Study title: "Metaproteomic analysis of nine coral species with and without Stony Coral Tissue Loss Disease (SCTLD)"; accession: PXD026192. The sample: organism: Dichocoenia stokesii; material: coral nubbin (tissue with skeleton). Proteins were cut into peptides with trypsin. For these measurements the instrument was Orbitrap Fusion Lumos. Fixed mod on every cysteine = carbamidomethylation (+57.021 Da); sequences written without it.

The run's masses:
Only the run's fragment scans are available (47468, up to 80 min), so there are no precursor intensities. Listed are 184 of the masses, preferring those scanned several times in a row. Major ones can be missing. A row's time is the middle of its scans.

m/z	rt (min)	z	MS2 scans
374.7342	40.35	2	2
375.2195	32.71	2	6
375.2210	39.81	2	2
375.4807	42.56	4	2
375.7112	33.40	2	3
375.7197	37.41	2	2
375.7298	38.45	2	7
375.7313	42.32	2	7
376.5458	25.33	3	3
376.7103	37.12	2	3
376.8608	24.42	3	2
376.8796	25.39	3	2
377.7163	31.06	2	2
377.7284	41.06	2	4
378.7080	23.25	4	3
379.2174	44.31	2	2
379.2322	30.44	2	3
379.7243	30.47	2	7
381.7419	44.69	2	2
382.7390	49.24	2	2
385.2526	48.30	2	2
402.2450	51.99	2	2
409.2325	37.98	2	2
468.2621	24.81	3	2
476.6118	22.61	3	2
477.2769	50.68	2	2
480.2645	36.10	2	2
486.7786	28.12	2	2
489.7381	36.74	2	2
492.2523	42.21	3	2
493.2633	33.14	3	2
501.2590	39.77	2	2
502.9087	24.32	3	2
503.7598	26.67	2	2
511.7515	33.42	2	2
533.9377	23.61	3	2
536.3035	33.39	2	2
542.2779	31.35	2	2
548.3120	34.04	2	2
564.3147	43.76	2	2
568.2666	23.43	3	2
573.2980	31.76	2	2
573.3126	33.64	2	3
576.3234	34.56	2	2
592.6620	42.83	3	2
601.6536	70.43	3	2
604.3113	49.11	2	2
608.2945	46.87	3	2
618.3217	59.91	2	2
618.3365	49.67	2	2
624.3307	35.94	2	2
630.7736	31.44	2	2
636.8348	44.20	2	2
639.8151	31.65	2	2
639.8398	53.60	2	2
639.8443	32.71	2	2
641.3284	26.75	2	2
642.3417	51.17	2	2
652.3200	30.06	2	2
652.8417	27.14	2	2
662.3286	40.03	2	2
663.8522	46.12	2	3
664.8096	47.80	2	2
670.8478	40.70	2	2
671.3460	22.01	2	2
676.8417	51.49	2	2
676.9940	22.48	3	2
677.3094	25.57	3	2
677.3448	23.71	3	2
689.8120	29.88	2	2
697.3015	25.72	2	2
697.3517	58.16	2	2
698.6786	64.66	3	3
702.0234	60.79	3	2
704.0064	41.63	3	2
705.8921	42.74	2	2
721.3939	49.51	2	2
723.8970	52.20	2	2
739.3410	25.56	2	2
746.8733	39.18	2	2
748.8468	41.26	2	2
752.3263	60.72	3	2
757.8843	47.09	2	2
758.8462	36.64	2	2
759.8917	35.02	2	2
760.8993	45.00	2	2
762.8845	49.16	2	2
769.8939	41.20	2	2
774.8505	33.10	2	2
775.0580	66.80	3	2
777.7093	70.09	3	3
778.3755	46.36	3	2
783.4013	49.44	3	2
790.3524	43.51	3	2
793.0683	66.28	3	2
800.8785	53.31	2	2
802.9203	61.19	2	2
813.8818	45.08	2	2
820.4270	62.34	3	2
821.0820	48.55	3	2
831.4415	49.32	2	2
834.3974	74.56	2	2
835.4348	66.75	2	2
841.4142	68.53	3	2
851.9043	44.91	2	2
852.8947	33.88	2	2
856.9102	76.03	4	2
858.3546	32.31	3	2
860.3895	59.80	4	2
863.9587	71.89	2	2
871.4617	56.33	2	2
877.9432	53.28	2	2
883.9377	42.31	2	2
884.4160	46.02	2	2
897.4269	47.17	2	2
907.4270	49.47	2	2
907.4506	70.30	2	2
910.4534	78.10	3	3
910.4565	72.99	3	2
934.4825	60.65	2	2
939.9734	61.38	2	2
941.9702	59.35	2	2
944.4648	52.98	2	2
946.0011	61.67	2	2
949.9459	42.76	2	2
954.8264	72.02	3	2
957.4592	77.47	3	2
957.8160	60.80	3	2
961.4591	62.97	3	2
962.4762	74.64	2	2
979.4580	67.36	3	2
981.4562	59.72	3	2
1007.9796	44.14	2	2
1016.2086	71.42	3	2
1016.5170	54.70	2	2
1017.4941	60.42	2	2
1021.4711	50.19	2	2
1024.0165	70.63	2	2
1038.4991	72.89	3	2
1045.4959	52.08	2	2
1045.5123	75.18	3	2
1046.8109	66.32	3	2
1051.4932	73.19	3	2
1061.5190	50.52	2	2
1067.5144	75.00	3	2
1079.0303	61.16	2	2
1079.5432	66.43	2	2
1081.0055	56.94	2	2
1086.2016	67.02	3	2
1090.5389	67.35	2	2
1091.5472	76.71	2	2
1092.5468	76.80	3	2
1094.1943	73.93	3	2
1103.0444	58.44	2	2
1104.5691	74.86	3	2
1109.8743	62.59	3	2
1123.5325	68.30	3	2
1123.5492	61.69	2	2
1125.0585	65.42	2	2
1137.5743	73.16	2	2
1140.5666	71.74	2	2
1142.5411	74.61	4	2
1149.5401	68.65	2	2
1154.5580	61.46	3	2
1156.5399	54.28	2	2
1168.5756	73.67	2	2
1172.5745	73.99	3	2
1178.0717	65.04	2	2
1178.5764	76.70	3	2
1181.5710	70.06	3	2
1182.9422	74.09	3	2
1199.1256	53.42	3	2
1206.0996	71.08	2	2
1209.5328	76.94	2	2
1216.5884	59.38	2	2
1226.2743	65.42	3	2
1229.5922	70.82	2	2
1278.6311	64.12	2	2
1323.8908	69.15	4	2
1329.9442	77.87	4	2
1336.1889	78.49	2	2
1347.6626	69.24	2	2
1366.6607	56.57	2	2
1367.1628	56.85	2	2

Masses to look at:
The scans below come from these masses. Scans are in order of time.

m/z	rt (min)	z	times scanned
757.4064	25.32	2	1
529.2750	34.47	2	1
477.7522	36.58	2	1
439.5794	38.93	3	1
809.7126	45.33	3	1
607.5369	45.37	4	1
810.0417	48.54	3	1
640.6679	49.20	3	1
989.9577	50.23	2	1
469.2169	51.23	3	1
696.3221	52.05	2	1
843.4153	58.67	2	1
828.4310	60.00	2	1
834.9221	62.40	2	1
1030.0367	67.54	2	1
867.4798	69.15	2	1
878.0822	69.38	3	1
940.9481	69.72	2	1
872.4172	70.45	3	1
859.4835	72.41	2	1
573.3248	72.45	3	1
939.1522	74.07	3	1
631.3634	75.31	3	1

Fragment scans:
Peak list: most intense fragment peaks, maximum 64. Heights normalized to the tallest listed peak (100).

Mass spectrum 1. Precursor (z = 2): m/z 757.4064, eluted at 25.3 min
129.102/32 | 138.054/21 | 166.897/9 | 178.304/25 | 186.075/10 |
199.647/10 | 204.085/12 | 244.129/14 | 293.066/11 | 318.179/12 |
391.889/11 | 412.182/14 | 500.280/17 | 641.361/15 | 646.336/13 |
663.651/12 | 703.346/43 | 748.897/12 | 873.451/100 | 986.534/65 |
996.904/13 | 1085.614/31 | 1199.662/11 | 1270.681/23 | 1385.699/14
Possible peptides:
1. KDGQVIGIGAGQQSR - 99%
Fragment annotation:
244.129 → b2+
412.182 → b4-NH3+
641.361 → b6+
703.346 → y7+
748.897 → precursor-NH3++
873.451 → y9+
986.534 → y10+
1270.681 → y13+
1385.699 → y14+

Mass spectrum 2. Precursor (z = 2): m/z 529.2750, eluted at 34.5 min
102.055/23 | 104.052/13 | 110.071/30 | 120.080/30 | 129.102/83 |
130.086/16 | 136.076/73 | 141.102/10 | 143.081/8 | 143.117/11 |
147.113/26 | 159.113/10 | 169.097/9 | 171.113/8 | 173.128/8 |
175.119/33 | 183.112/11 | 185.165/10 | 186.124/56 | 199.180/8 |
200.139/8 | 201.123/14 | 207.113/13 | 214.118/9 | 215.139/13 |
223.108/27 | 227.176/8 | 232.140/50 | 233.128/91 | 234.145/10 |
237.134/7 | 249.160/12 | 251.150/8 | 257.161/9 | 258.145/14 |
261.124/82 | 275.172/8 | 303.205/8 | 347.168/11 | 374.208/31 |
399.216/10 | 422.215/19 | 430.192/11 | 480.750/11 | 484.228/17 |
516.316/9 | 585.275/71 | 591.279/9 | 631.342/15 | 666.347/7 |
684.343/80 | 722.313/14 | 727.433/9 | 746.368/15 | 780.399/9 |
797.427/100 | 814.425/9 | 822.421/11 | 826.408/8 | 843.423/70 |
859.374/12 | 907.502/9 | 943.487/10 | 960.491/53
Possible peptides:
1. PYLVTHDGR - 99%
Fragment annotation:
110.071 → imm(H)
136.076 → imm(Y)
173.128 → internal VT-CO
175.119 → y1+
183.112 → internal VT-H2O
201.123 → internal VT
232.140 → y2+
233.128 → a2+
261.124 → b2+
347.168 → y3+
374.208 → b3+
399.216 → y7++
480.750 → y8++
484.228 → y4+
585.275 → y5+
684.343 → y6+
780.399 → y7-NH3+
797.427 → y7+
826.408 → b7+
960.491 → y8+

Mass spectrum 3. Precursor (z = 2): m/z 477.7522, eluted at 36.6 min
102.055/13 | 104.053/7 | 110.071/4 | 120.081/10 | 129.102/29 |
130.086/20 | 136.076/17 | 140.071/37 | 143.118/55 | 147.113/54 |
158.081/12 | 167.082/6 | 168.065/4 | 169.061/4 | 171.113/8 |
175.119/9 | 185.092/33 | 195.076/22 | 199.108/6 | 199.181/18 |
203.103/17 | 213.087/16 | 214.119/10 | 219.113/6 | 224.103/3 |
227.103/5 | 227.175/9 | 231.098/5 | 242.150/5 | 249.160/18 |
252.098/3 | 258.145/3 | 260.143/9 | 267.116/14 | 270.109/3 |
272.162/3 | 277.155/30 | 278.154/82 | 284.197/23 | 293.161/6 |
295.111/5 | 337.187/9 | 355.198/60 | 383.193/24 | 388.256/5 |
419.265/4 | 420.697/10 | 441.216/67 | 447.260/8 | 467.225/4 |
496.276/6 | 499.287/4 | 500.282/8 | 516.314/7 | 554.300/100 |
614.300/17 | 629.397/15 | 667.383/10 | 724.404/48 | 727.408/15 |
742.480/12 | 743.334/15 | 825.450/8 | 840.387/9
Possible peptides:
1. ETGILYMK - 99%
Fragment annotation:
102.055 → a1+
104.053 → imm(M)
129.102 → y1-H2O+
130.086 → y1-NH3+
136.076 → imm(Y)
143.118 → internal GI-CO
147.113 → y1+
171.113 → internal GI
199.181 → internal IL-CO
203.103 → a2+
213.087 → b2-H2O+
227.175 → internal IL
231.098 → b2+
249.160 → internal LY-CO
260.143 → y2-H2O+
267.116 → internal YM-CO
270.109 → b3-H2O+
272.162 → internal TGI
277.155 → internal LY
278.154 → y2+
284.197 → internal GIL
295.111 → internal YM
383.193 → b4-H2O+
441.216 → y3+
447.260 → internal GILY
496.276 → b5-H2O+
554.300 → y4+
667.383 → y5+
724.404 → y6+
825.450 → y7+

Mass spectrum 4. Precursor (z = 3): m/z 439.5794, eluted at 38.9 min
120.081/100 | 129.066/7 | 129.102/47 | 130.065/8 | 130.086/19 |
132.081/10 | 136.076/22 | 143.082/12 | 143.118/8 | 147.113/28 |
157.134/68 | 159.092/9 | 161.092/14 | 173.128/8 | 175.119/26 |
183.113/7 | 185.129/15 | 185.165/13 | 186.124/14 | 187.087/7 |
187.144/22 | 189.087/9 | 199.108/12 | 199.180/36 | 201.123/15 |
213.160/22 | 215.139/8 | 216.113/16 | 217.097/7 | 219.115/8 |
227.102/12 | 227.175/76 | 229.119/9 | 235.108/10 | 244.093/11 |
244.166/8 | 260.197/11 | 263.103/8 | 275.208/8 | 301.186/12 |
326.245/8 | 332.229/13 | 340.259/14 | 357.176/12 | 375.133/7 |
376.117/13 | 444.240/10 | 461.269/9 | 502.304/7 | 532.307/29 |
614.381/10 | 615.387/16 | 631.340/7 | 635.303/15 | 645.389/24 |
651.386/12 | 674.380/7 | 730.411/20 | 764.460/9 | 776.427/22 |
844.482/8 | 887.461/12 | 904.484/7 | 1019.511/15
Possible peptides:
1. AILDQMIAEGKK - 99%
Fragment annotation:
129.102 → y1-H2O+
130.086 → y1-NH3+
147.113 → y1+
157.134 → a2+
185.129 → b2+
275.208 → y2+
332.229 → y3+
357.176 → internal LDQ
375.133 → internal DQM
444.240 → y4-NH3+
461.269 → y4+
532.307 → y5+
645.389 → y6+
776.427 → y7+
887.461 → y8-NH3+
904.484 → y8+
1019.511 → y9+

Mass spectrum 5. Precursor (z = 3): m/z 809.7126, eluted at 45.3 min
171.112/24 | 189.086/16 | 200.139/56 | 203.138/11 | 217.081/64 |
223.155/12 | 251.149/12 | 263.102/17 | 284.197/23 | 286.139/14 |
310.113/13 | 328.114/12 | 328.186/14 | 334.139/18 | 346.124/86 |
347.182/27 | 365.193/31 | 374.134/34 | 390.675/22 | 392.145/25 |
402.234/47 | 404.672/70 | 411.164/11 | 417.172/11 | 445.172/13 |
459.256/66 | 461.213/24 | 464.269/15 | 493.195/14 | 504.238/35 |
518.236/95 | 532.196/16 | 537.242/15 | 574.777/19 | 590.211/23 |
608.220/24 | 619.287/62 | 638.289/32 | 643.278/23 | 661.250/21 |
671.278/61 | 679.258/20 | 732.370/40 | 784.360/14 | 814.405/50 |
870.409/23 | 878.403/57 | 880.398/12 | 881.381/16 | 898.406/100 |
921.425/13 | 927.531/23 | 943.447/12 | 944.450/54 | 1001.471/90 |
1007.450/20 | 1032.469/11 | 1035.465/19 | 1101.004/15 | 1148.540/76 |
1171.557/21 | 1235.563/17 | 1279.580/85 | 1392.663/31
Possible peptides:
1. NIHGDTPYHIMFGPDICGPGTK - 99%
Fragment annotation:
189.086 → internal DT-CO
200.139 → a2+
217.081 → internal DT
223.155 → internal IH-CO
251.149 → internal IH
310.113 → internal HGD
347.182 → b3-H2O+
365.193 → b3+
402.234 → y4+
411.164 → internal HGDT
459.256 → y5+
518.236 → b9++
537.242 → b5+
574.777 → b10++
619.287 → y6+
638.289 → b6+
732.370 → y7+
870.409 → a8+
880.398 → b8-H2O+
881.381 → b8-NH3+
898.406 → b8+
944.450 → y9+
1001.471 → y10+
1035.465 → b9+
1148.540 → b10+
1279.580 → b11+
1392.663 → y13+

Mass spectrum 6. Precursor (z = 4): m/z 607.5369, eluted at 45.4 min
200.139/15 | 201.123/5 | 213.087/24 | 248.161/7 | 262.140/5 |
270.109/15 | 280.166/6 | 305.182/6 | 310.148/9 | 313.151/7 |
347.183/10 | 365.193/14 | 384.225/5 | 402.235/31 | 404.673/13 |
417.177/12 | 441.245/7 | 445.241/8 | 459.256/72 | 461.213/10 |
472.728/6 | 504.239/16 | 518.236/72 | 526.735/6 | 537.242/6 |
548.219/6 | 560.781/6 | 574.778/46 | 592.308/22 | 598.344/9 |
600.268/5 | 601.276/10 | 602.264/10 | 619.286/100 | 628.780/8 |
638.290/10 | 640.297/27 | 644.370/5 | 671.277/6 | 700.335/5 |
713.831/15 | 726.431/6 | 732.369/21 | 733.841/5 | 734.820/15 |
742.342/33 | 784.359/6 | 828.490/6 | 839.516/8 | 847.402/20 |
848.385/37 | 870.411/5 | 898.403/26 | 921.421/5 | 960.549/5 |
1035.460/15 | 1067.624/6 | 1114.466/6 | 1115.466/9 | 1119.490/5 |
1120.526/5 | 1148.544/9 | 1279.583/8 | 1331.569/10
The same neutral mass as scan 5, in a different charge state and at about the same time. Recurring here: that scan's b9++, b10+, b10++, b11+, y4+, y5+, y6+ and y7+.
Possible peptides:
1. NIHGDTPYHIMFGPDICGPGTK - 99%
Fragment annotation:
200.139 → a2+
213.087 → internal PD
248.161 → y2+
270.109 → internal GPD
305.182 → y3+
310.148 → y6++
313.151 → internal GPGT
347.183 → b3-H2O+
365.193 → b3+
384.225 → y4-H2O+
402.235 → y4+
417.177 → internal FGPD
441.245 → y5-H2O+
459.256 → y5+
472.728 → y9++
518.236 → b9++
537.242 → b5+
574.778 → b10++
601.276 → y6-H2O+
602.264 → y6-NH3+
619.286 → y6+
638.290 → b6+
640.297 → b11++
713.831 → b12++
732.369 → y7+
742.342 → b13++
847.402 → y8+
848.385 → b15++
870.411 → a8+
898.403 → b8+
1035.460 → b9+
1148.544 → b10+
1279.583 → b11+

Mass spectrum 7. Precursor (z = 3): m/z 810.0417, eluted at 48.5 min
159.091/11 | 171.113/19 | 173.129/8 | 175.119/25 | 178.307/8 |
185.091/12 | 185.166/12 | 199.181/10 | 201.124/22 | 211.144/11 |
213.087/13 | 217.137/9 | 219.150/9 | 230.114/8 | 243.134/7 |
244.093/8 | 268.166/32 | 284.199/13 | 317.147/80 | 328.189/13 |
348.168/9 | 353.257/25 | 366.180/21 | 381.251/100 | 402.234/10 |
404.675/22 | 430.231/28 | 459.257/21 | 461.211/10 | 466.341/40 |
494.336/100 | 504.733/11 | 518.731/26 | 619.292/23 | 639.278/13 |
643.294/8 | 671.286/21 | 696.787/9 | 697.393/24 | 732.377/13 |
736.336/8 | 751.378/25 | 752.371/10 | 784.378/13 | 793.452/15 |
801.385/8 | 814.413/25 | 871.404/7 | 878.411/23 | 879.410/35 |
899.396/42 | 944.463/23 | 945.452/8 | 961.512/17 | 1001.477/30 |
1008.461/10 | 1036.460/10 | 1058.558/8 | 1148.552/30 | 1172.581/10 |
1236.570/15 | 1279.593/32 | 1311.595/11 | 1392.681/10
Against scan 6, this peptide measures about 0.98 Da heavier. Recurring here: that scan's y4+, y5+, y6+ and y7+. Shifted by that mass, divided by the ion's charge: that scan's b3+ to 366.180, b6+ to 639.278, b8+ to 899.396, b9+ to 1036.460, b9++ to 518.731.
Possible peptides:
1. N[Deamidated]IHGDTPYHIMFGPDICGPGTK - 98%
Fragment annotation:
201.124 → a2+
348.168 → b3-H2O+
366.180 → b3+
402.234 → y4+
459.257 → y5+
518.731 → b9++
619.292 → y6+
639.278 → b6+
732.377 → y7+
736.336 → b7+
871.404 → a8+
899.396 → b8+
944.463 → y9+
1001.477 → y10+
1008.461 → a9+
1036.460 → b9+
1148.552 → y11+
1279.593 → y12+
1392.681 → y13+

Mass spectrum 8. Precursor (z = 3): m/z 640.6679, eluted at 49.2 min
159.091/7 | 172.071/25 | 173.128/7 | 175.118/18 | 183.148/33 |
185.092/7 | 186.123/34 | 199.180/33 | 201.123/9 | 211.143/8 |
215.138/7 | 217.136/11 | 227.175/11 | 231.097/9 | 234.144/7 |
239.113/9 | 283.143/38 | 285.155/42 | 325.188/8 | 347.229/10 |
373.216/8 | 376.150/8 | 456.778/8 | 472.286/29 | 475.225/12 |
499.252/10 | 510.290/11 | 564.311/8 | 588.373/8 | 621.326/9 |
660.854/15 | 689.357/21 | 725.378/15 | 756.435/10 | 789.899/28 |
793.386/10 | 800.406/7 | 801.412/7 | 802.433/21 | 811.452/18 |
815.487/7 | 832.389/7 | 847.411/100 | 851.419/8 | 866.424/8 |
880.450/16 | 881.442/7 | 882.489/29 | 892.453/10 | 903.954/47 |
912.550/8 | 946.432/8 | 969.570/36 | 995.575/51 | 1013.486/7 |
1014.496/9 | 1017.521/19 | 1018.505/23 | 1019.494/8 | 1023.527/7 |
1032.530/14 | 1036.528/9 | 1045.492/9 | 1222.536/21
Possible peptides:
1. ILDEEFRPLGYN[Deamidated]VPTR - 95%
Fragment annotation:
175.118 → y1+
199.180 → a2+
227.175 → b2+
285.155 → y5-H2O++
373.216 → y3+
472.286 → y4+
660.854 → y11++
725.378 → y12++
789.899 → y13++
847.411 → y14++
903.954 → y15++

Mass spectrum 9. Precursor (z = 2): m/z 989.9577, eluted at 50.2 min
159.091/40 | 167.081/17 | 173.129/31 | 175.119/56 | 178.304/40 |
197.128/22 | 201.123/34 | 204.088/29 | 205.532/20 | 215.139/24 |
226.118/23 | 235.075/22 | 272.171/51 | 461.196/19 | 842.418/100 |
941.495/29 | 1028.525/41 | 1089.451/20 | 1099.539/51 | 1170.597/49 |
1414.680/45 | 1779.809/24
Possible peptides:
1. TVMSM[Oxidation]DQAASVPYFYPR - 75%
2. TVM[Oxidation]SMDQAASVPYFYPR - 25%
Fragment annotation (first sequence):
173.129 → a2+
175.119 → y1+
197.128 → internal VP
201.123 → b2+
235.075 → internal SM[Oxidation]
272.171 → y2+
842.418 → y6+
941.495 → y7+
1028.525 → y8+
1099.539 → y9+
1170.597 → y10+

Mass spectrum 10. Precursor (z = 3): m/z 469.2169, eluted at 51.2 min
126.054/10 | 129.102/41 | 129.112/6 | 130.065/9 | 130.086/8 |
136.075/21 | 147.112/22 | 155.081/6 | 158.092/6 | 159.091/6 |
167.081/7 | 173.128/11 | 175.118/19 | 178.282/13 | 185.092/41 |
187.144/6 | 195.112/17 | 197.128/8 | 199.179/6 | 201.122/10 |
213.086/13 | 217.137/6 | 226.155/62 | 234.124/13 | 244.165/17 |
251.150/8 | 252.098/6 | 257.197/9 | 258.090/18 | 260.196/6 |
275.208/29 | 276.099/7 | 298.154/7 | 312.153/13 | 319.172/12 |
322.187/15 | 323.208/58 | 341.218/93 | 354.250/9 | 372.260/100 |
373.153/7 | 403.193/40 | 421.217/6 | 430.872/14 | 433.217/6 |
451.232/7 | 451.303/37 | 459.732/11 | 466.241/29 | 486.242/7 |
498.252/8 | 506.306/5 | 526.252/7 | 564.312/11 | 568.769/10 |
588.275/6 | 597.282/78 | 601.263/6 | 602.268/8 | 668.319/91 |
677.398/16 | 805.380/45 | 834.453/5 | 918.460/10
Possible peptides:
1. DPGSMLHAMFSGR - 99%
Fragment annotation:
129.112 → imm(R)
158.092 → y1-NH3+
175.118 → y1+
185.092 → a2+
213.086 → b2+
252.098 → b3-H2O+
258.090 → internal GSM-H2O
276.099 → internal GSM
319.172 → y3+
322.187 → internal LHA
373.153 → internal PGSM
403.193 → y7++
430.872 → y12+++
459.732 → y8++
466.241 → y4+
568.769 → y10++
588.275 → y11-H2O++
597.282 → y5+
601.263 → b6+
668.319 → y6+
805.380 → y7+
918.460 → y8+

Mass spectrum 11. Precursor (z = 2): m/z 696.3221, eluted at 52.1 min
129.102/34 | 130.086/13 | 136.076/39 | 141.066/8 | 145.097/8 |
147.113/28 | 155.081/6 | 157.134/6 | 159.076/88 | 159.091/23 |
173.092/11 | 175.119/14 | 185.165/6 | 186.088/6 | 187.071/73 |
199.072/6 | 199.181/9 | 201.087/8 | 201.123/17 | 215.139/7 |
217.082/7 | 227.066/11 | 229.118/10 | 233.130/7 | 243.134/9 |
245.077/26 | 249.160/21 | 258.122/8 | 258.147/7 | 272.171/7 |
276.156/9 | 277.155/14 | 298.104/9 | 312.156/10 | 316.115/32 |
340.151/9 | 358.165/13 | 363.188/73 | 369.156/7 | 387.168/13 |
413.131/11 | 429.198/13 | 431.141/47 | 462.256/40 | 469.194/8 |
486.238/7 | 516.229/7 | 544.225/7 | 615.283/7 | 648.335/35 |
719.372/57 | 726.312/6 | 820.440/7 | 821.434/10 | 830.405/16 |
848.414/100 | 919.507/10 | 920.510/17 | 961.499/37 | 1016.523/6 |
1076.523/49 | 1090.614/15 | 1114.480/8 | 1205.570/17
Possible peptides:
1. DAEDIEAWVSEK - 99%
Fragment annotation:
129.102 → y1-H2O+
130.086 → y1-NH3+
147.113 → y1+
159.076 → a2+
159.091 → imm(W)
173.092 → internal AE-CO
187.071 → b2+
199.072 → internal SE-H2O
201.087 → internal AE
201.123 → internal DI-CO
215.139 → internal IE-CO
217.082 → internal SE
227.066 → internal ED-H2O
229.118 → internal DI
243.134 → internal IE
245.077 → internal ED
258.122 → internal AW
258.147 → y2-H2O+
276.156 → y2+
298.104 → b3-H2O+
316.115 → b3+
363.188 → y3+
369.156 → internal EAW-H2O
387.168 → internal EAW
413.131 → b4-H2O+
429.198 → internal AEDI
431.141 → b4+
462.256 → y4+
486.238 → internal EAWV
516.229 → a5+
544.225 → b5+
648.335 → y5+
719.372 → y6+
830.405 → y7-H2O+
848.414 → y7+
961.499 → y8+
1076.523 → y9+
1205.570 → y10+

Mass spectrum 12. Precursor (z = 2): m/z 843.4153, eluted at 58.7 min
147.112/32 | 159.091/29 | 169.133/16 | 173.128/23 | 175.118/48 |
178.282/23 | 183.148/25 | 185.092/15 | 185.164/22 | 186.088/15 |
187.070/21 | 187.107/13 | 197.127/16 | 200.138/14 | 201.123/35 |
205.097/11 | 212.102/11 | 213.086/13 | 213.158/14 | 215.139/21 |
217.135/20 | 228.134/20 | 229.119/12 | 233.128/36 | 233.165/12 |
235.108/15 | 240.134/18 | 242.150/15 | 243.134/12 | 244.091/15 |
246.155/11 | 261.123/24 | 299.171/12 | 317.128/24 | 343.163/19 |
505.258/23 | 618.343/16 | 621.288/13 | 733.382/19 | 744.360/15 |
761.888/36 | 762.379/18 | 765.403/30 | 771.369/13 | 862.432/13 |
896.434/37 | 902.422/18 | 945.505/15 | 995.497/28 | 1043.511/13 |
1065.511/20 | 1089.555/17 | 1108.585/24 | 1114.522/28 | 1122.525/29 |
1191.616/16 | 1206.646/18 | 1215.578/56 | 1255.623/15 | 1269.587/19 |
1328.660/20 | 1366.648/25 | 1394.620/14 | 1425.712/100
Possible peptides:
1. GAMGIM[Oxidation]LVYDITQEK selected as M+1 - 90%
Fragment annotation:
147.112 → y1+
317.128 → b4+
505.258 → y4+
618.343 → y5+
733.382 → y6+
896.434 → y7+
995.497 → y8+
1108.585 → y9+
1191.616 → y10-CH4SO+
1255.623 → y10+
1425.712 → y12+

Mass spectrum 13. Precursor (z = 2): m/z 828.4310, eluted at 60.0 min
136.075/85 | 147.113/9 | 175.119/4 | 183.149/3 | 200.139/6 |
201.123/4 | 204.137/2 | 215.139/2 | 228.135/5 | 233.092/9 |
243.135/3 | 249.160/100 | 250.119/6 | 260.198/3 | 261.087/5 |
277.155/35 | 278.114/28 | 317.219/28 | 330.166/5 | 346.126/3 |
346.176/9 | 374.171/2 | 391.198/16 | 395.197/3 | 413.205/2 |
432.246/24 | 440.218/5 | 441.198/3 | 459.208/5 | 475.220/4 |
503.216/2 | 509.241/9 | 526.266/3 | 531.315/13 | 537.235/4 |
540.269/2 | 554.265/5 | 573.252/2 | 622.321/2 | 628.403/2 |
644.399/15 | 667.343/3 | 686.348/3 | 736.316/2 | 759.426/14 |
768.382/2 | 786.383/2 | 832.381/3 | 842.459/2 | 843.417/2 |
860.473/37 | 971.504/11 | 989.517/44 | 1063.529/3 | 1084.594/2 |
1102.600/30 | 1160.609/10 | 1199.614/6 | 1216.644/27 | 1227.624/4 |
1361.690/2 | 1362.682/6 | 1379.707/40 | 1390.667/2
Possible peptides: no peptide assigned

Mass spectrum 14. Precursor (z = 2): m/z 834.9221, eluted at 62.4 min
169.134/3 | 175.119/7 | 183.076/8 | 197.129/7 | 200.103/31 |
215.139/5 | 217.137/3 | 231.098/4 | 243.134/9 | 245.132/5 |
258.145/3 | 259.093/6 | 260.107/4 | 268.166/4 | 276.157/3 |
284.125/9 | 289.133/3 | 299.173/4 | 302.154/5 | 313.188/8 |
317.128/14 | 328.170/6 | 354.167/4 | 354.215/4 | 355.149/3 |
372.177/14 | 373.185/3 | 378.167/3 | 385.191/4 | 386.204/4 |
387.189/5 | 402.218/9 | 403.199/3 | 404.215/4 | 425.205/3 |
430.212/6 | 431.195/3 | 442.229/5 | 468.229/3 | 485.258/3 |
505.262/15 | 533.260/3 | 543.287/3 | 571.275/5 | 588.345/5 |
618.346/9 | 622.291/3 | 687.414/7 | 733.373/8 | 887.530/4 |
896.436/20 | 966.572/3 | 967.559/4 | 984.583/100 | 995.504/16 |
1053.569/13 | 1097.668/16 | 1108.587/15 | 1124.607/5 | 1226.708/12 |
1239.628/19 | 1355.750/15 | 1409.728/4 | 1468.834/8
Possible peptides:
1. GAMGIMLVYDITQEK - 99%
Fragment annotation:
258.145 → y2-H2O+
260.107 → b3+
276.157 → y2+
289.133 → a4+
302.154 → internal MGI
317.128 → b4+
378.167 → internal VYD
386.204 → y3-H2O+
387.189 → y3-NH3+
402.218 → a5+
404.215 → y3+
430.212 → b5+
505.262 → y4+
618.346 → y5+
733.373 → y6+
896.436 → y7+
995.504 → y8+
1108.587 → y9+
1239.628 → y10+
1409.728 → y12+

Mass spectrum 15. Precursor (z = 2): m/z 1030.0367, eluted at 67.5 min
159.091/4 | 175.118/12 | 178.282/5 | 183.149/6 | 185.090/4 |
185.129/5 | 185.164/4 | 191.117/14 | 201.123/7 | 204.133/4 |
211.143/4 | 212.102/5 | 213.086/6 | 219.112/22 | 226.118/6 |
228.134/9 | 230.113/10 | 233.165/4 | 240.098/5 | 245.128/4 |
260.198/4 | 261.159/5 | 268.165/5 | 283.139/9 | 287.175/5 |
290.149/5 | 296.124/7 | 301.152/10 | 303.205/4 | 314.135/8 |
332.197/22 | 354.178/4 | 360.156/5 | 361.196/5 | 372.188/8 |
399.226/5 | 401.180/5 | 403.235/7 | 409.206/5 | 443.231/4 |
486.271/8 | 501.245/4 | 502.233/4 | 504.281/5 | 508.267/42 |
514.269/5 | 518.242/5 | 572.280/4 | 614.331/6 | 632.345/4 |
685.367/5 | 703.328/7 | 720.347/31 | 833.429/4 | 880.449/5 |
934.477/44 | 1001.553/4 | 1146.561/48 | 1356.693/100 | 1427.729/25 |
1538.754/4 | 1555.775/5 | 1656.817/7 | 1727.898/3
Possible peptides:
1. AFIATQAPIPDTIPDFWR - 99%
Fragment annotation:
159.091 → imm(W)
175.118 → y1+
183.149 → internal PI-CO
185.090 → internal PD-CO
185.129 → internal IA
191.117 → a2+
211.143 → internal PI
212.102 → internal TQ-H2O
213.086 → internal PD
219.112 → b2+
230.113 → internal TQ
233.165 → internal FI-CO
261.159 → internal FI
283.139 → internal ATQ-H2O
296.124 → internal PDT-H2O
301.152 → internal ATQ
314.135 → internal PDT
332.197 → b3+
360.156 → internal PDF
361.196 → y2+
372.188 → internal ATQA
403.235 → b4+
486.271 → b5-H2O+
504.281 → b5+
508.267 → y3+
614.331 → b6-H2O+
632.345 → b6+
685.367 → b7-H2O+
703.328 → y5-NH3+
720.347 → y5+
833.429 → y6+
934.477 → y7+
1146.561 → y9+
1356.693 → y11+
1427.729 → y12+
1538.754 → y13-NH3+
1555.775 → y13+
1656.817 → y14+
1727.898 → y15+

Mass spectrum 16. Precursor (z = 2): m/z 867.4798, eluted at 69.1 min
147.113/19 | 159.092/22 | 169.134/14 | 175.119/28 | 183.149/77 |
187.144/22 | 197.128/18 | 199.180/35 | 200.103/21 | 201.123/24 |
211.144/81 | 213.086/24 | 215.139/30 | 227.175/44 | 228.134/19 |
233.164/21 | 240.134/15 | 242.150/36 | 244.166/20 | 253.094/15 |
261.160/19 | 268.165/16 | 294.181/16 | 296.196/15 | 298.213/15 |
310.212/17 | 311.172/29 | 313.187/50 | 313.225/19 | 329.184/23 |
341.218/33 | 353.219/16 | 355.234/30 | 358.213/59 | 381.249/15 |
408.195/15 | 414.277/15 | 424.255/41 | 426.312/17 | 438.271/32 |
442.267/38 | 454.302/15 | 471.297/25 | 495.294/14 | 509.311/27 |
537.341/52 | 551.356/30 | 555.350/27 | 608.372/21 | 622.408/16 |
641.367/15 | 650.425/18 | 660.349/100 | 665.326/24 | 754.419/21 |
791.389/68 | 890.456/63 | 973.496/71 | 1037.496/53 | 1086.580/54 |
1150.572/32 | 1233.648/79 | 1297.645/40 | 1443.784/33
Possible peptides:
1. ILPIFIM[Oxidation]VMPGMISR - 99%
Fragment annotation:
175.119 → y1+
199.180 → a2+
227.175 → b2+
358.213 → internal PIF
408.195 → internal FIM[Oxidation]
471.297 → internal LPIF
660.349 → y6+
791.389 → y7+
890.456 → y8+
973.496 → y9-CH4SO+
1037.496 → y9+
1086.580 → y10-CH4SO+
1150.572 → y10+
1233.648 → y11-CH4SO+
1297.645 → y11+
1443.784 → y13-CH4SO+

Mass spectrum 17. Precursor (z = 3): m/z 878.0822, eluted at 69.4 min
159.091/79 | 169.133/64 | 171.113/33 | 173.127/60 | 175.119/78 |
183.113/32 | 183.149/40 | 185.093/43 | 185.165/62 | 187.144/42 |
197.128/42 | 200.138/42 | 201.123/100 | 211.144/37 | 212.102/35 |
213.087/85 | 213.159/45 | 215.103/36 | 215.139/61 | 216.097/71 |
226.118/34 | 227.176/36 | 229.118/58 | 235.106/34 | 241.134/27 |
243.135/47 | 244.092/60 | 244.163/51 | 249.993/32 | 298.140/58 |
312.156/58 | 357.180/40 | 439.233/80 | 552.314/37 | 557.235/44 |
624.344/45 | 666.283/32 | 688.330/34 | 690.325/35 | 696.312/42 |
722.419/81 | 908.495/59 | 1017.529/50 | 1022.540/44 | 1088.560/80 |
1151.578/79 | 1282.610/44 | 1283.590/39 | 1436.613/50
Possible peptides:
1. QDM[Oxidation]IAIPDFSSGAMENWGLITYR selected as M+1 - 90%
Fragment annotation:
159.091 → imm(W)
175.119 → y1+
216.097 → a2+
244.092 → b2+
439.233 → y3+
552.314 → y4+
557.235 → b5-H2O+
688.330 → b6+
722.419 → y6+
908.495 → y7+
1022.540 → y8+
1151.578 → y9+
1282.610 → y10+

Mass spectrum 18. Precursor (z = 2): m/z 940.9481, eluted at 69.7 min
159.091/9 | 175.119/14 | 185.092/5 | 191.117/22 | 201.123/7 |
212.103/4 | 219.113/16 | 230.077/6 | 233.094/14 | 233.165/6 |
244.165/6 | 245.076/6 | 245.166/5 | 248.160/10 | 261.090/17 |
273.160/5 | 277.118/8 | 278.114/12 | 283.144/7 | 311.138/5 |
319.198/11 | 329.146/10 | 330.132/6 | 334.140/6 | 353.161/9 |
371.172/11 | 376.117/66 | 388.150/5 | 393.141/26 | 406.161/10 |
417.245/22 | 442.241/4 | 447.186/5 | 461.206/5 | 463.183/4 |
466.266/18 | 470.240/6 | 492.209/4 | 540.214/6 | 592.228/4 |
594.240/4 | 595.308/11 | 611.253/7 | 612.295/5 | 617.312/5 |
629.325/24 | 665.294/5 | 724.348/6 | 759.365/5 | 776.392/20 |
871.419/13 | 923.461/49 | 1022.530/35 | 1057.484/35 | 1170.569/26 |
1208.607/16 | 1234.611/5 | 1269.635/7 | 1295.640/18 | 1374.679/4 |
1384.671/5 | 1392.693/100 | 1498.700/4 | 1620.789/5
Possible peptides:
1. MEDLPSWVFFPDVE[Methyl]R - 85%
Fragment annotation:
159.091 → imm(W)
175.119 → y1+
185.092 → internal PS
233.094 → a2+
245.076 → internal ED
261.090 → b2+
353.161 → internal PSW-H2O
371.172 → internal PSW
376.117 → b3+
417.245 → y3+
470.240 → internal PSWV
612.295 → y5-NH3+
629.325 → y5+
759.365 → y6-NH3+
776.392 → y6+
923.461 → y7+
1022.530 → y8+
1208.607 → y9+
1295.640 → y10+
1374.679 → y11-H2O+
1392.693 → y11+
1620.789 → y13+

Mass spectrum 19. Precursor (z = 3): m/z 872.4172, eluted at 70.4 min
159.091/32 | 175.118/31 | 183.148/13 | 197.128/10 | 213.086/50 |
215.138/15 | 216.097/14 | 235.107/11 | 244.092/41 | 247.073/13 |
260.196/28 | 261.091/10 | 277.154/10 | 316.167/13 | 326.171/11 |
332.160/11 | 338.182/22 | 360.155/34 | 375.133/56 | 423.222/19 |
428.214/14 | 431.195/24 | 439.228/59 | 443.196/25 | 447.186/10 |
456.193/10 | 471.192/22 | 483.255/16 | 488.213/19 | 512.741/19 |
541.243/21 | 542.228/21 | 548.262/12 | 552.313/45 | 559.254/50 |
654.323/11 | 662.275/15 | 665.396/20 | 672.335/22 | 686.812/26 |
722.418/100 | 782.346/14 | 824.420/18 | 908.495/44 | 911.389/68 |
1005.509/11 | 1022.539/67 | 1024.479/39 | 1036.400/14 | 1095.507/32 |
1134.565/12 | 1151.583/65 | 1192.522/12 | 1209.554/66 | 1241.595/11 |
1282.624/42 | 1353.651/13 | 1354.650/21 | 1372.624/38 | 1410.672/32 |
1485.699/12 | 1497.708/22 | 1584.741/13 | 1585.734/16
Possible peptides:
1. QDMIAIPDFSSGAMENWGLITYR - 99%
Fragment annotation:
159.091 → imm(W)
175.118 → y1+
197.128 → internal IT-H2O
213.086 → internal PD
215.138 → internal IT
216.097 → a2+
235.107 → internal FS
244.092 → b2+
247.073 → internal DM
261.091 → internal ME
316.167 → internal MIA
326.171 → internal IPD
338.182 → y2+
360.155 → internal DMI
375.133 → b3+
431.195 → internal DMIA
439.228 → y3+
447.186 → internal PDFS
471.192 → b4-NH3+
488.213 → b4+
541.243 → b5-H2O+
542.228 → b5-NH3+
552.313 → y4+
559.254 → b5+
654.323 → b6-H2O+
665.396 → y5+
672.335 → b6+
722.418 → y6+
908.495 → y7+
1005.509 → y8-NH3+
1022.539 → y8+
1134.565 → y9-NH3+
1151.583 → y9+
1282.624 → y10+
1353.651 → y11+
1354.650 → y11+ isotope
1410.672 → y12+
1497.708 → y13+
1584.741 → y14+
1585.734 → y14+ isotope

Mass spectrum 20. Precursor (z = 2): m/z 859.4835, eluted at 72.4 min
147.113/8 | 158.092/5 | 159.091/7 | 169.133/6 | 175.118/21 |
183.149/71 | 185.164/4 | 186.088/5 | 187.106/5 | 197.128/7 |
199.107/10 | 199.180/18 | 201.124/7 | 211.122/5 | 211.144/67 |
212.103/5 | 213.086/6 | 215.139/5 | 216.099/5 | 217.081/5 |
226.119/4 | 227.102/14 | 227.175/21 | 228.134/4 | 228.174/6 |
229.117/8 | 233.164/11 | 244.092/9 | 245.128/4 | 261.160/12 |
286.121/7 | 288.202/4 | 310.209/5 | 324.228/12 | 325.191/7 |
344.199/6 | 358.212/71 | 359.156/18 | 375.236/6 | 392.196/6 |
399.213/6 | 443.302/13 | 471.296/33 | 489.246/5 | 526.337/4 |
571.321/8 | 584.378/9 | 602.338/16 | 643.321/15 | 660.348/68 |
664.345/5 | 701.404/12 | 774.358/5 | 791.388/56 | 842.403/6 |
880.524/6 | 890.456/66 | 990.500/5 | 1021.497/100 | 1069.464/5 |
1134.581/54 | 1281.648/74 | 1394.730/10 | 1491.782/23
Against scan 16, this peptide measures about 15.99 Da lighter. Shared peaks include scan 16's b2+, y1+, y6+, y7+ and y8+. Shifted by that mass: that scan's y9+ to 1021.497, y10+ to 1134.581, y11+ to 1281.648.
Possible peptides:
1. ILPIFIMVMPGMISR - 99%
Fragment annotation:
158.092 → y1-NH3+
175.118 → y1+
183.149 → internal LP-CO
199.180 → a2+
201.124 → internal IS
211.144 → internal LP
227.175 → b2+
233.164 → internal IF-CO
261.160 → internal IF
286.121 → internal MPG
324.228 → b3+
344.199 → internal IMV
358.212 → internal PIF
375.236 → y3+
392.196 → internal FIM
471.296 → internal LPIF
489.246 → y4-NH3+
584.378 → b5+
602.338 → internal PIFIM
643.321 → y6-NH3+
660.348 → y6+
701.404 → internal PIFIMV
774.358 → y7-NH3+
791.388 → y7+
890.456 → y8+
1021.497 → y9+
1134.581 → y10+
1281.648 → y11+
1394.730 → y12+
1491.782 → y13+

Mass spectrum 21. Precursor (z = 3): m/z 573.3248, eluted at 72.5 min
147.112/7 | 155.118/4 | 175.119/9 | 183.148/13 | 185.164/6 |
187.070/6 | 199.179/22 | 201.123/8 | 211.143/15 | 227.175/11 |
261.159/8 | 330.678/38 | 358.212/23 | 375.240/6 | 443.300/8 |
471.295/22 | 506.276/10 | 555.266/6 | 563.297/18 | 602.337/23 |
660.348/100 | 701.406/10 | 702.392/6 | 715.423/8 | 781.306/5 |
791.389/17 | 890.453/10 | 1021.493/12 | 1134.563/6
Same neutral mass as scan 20, at another charge and at about the same time. The peaks in common include scan 20's b2+, y1+, y6+, y7+, y8+ and y9+.
Possible peptides:
1. ILPIFIMVMPGMISR - 99%
Fragment annotation:
175.119 → y1+
183.148 → internal LP-CO
199.179 → a2+
201.123 → internal IS
211.143 → internal LP
227.175 → b2+
261.159 → internal IF
330.678 → y6++
358.212 → y3-NH3+
471.295 → internal LPIF
506.276 → y4+
563.297 → y5+
602.337 → internal PIFIM
660.348 → y6+
701.406 → internal PIFIMV
791.389 → y7+
890.453 → y8+
1021.493 → y9+

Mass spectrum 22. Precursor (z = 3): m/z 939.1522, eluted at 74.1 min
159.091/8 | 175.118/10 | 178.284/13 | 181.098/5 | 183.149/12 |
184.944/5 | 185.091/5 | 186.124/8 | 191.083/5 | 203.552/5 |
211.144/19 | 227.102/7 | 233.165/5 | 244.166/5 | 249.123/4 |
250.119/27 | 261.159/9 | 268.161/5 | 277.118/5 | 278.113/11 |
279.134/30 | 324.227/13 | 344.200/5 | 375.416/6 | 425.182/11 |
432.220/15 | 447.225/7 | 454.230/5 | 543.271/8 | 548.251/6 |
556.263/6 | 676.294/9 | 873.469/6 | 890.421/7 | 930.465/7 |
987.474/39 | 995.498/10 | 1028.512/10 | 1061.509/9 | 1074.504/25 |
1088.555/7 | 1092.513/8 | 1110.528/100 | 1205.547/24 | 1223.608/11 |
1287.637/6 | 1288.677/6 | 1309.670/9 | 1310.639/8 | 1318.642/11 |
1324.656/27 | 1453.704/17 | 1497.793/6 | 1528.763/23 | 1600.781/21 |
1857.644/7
Possible peptides:
1. EFGAGPLFNQILPLLMSPTLEDQER - 90%
Fragment annotation:
175.118 → y1+
249.123 → a2+
277.118 → b2+
324.227 → internal ILP
432.220 → y3+
556.263 → internal PTLED
676.294 → y5+
890.421 → y7+
987.474 → y8+
1061.509 → b10+
1074.504 → y9+
1205.547 → y10+
1318.642 → y11+
1497.793 → b14+
1528.763 → y13+

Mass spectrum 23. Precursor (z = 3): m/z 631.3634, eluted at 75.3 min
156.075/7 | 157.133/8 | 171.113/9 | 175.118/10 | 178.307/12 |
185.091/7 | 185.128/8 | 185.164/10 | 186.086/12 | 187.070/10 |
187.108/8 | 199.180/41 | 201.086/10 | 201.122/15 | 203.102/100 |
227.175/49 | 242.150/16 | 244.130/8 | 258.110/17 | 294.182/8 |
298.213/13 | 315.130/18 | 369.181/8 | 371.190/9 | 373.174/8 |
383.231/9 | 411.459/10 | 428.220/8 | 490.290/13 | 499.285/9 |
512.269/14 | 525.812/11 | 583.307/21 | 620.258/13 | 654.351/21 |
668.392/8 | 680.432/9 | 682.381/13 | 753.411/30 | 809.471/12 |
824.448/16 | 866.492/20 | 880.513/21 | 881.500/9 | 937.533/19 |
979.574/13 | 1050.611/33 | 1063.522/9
Possible peptides:
1. ILAPTLAEAVALLQEGVSP - 90%
Fragment annotation:
157.133 → internal LA-CO
171.113 → internal AV
185.091 → y2-H2O+
185.128 → internal LA
187.070 → internal EG
187.108 → internal VS
199.180 → a2+
201.086 → internal AE
203.102 → y2+
227.175 → b2+
242.150 → internal LQ
244.130 → internal GVS
258.110 → internal QE
298.213 → b3+
315.130 → internal QEG
371.190 → internal LQE
512.269 → internal PTLAE
583.307 → internal PTLAEA
680.432 → b7+
809.471 → b8+
824.448 → y8-H2O+
880.513 → b9+
979.574 → b10+
1050.611 → b11+

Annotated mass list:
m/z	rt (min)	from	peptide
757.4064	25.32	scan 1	KDGQVIGIGAGQQSR
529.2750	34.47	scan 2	PYLVTHDGR
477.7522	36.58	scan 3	ETGILYMK
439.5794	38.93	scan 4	AILDQMIAEGKK
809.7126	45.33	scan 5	NIHGDTPYHIMFGPDICGPGTK
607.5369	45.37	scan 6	NIHGDTPYHIMFGPDICGPGTK
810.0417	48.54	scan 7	N[Deamidated]IHGDTPYHIMFGPDICGPGTK
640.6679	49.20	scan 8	ILDEEFRPLGYN[Deamidated]VPTR
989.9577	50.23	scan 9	TVMSM[Oxidation]DQAASVPYFYPR (site uncertain)
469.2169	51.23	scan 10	DPGSMLHAMFSGR
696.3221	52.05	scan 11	DAEDIEAWVSEK
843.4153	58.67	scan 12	GAMGIM[Oxidation]LVYDITQEK selected as M+1
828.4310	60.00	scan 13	not assigned
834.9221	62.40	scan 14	GAMGIMLVYDITQEK
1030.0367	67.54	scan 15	AFIATQAPIPDTIPDFWR
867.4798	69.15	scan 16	ILPIFIM[Oxidation]VMPGMISR
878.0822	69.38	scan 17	QDM[Oxidation]IAIPDFSSGAMENWGLITYR selected as M+1
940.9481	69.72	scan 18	MEDLPSWVFFPDVE[Methyl]R
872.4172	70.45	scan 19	QDMIAIPDFSSGAMENWGLITYR
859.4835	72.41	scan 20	ILPIFIMVMPGMISR
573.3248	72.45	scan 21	ILPIFIMVMPGMISR
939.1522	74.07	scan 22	EFGAGPLFNQILPLLMSPTLEDQER
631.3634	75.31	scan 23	ILAPTLAEAVALLQEGVSP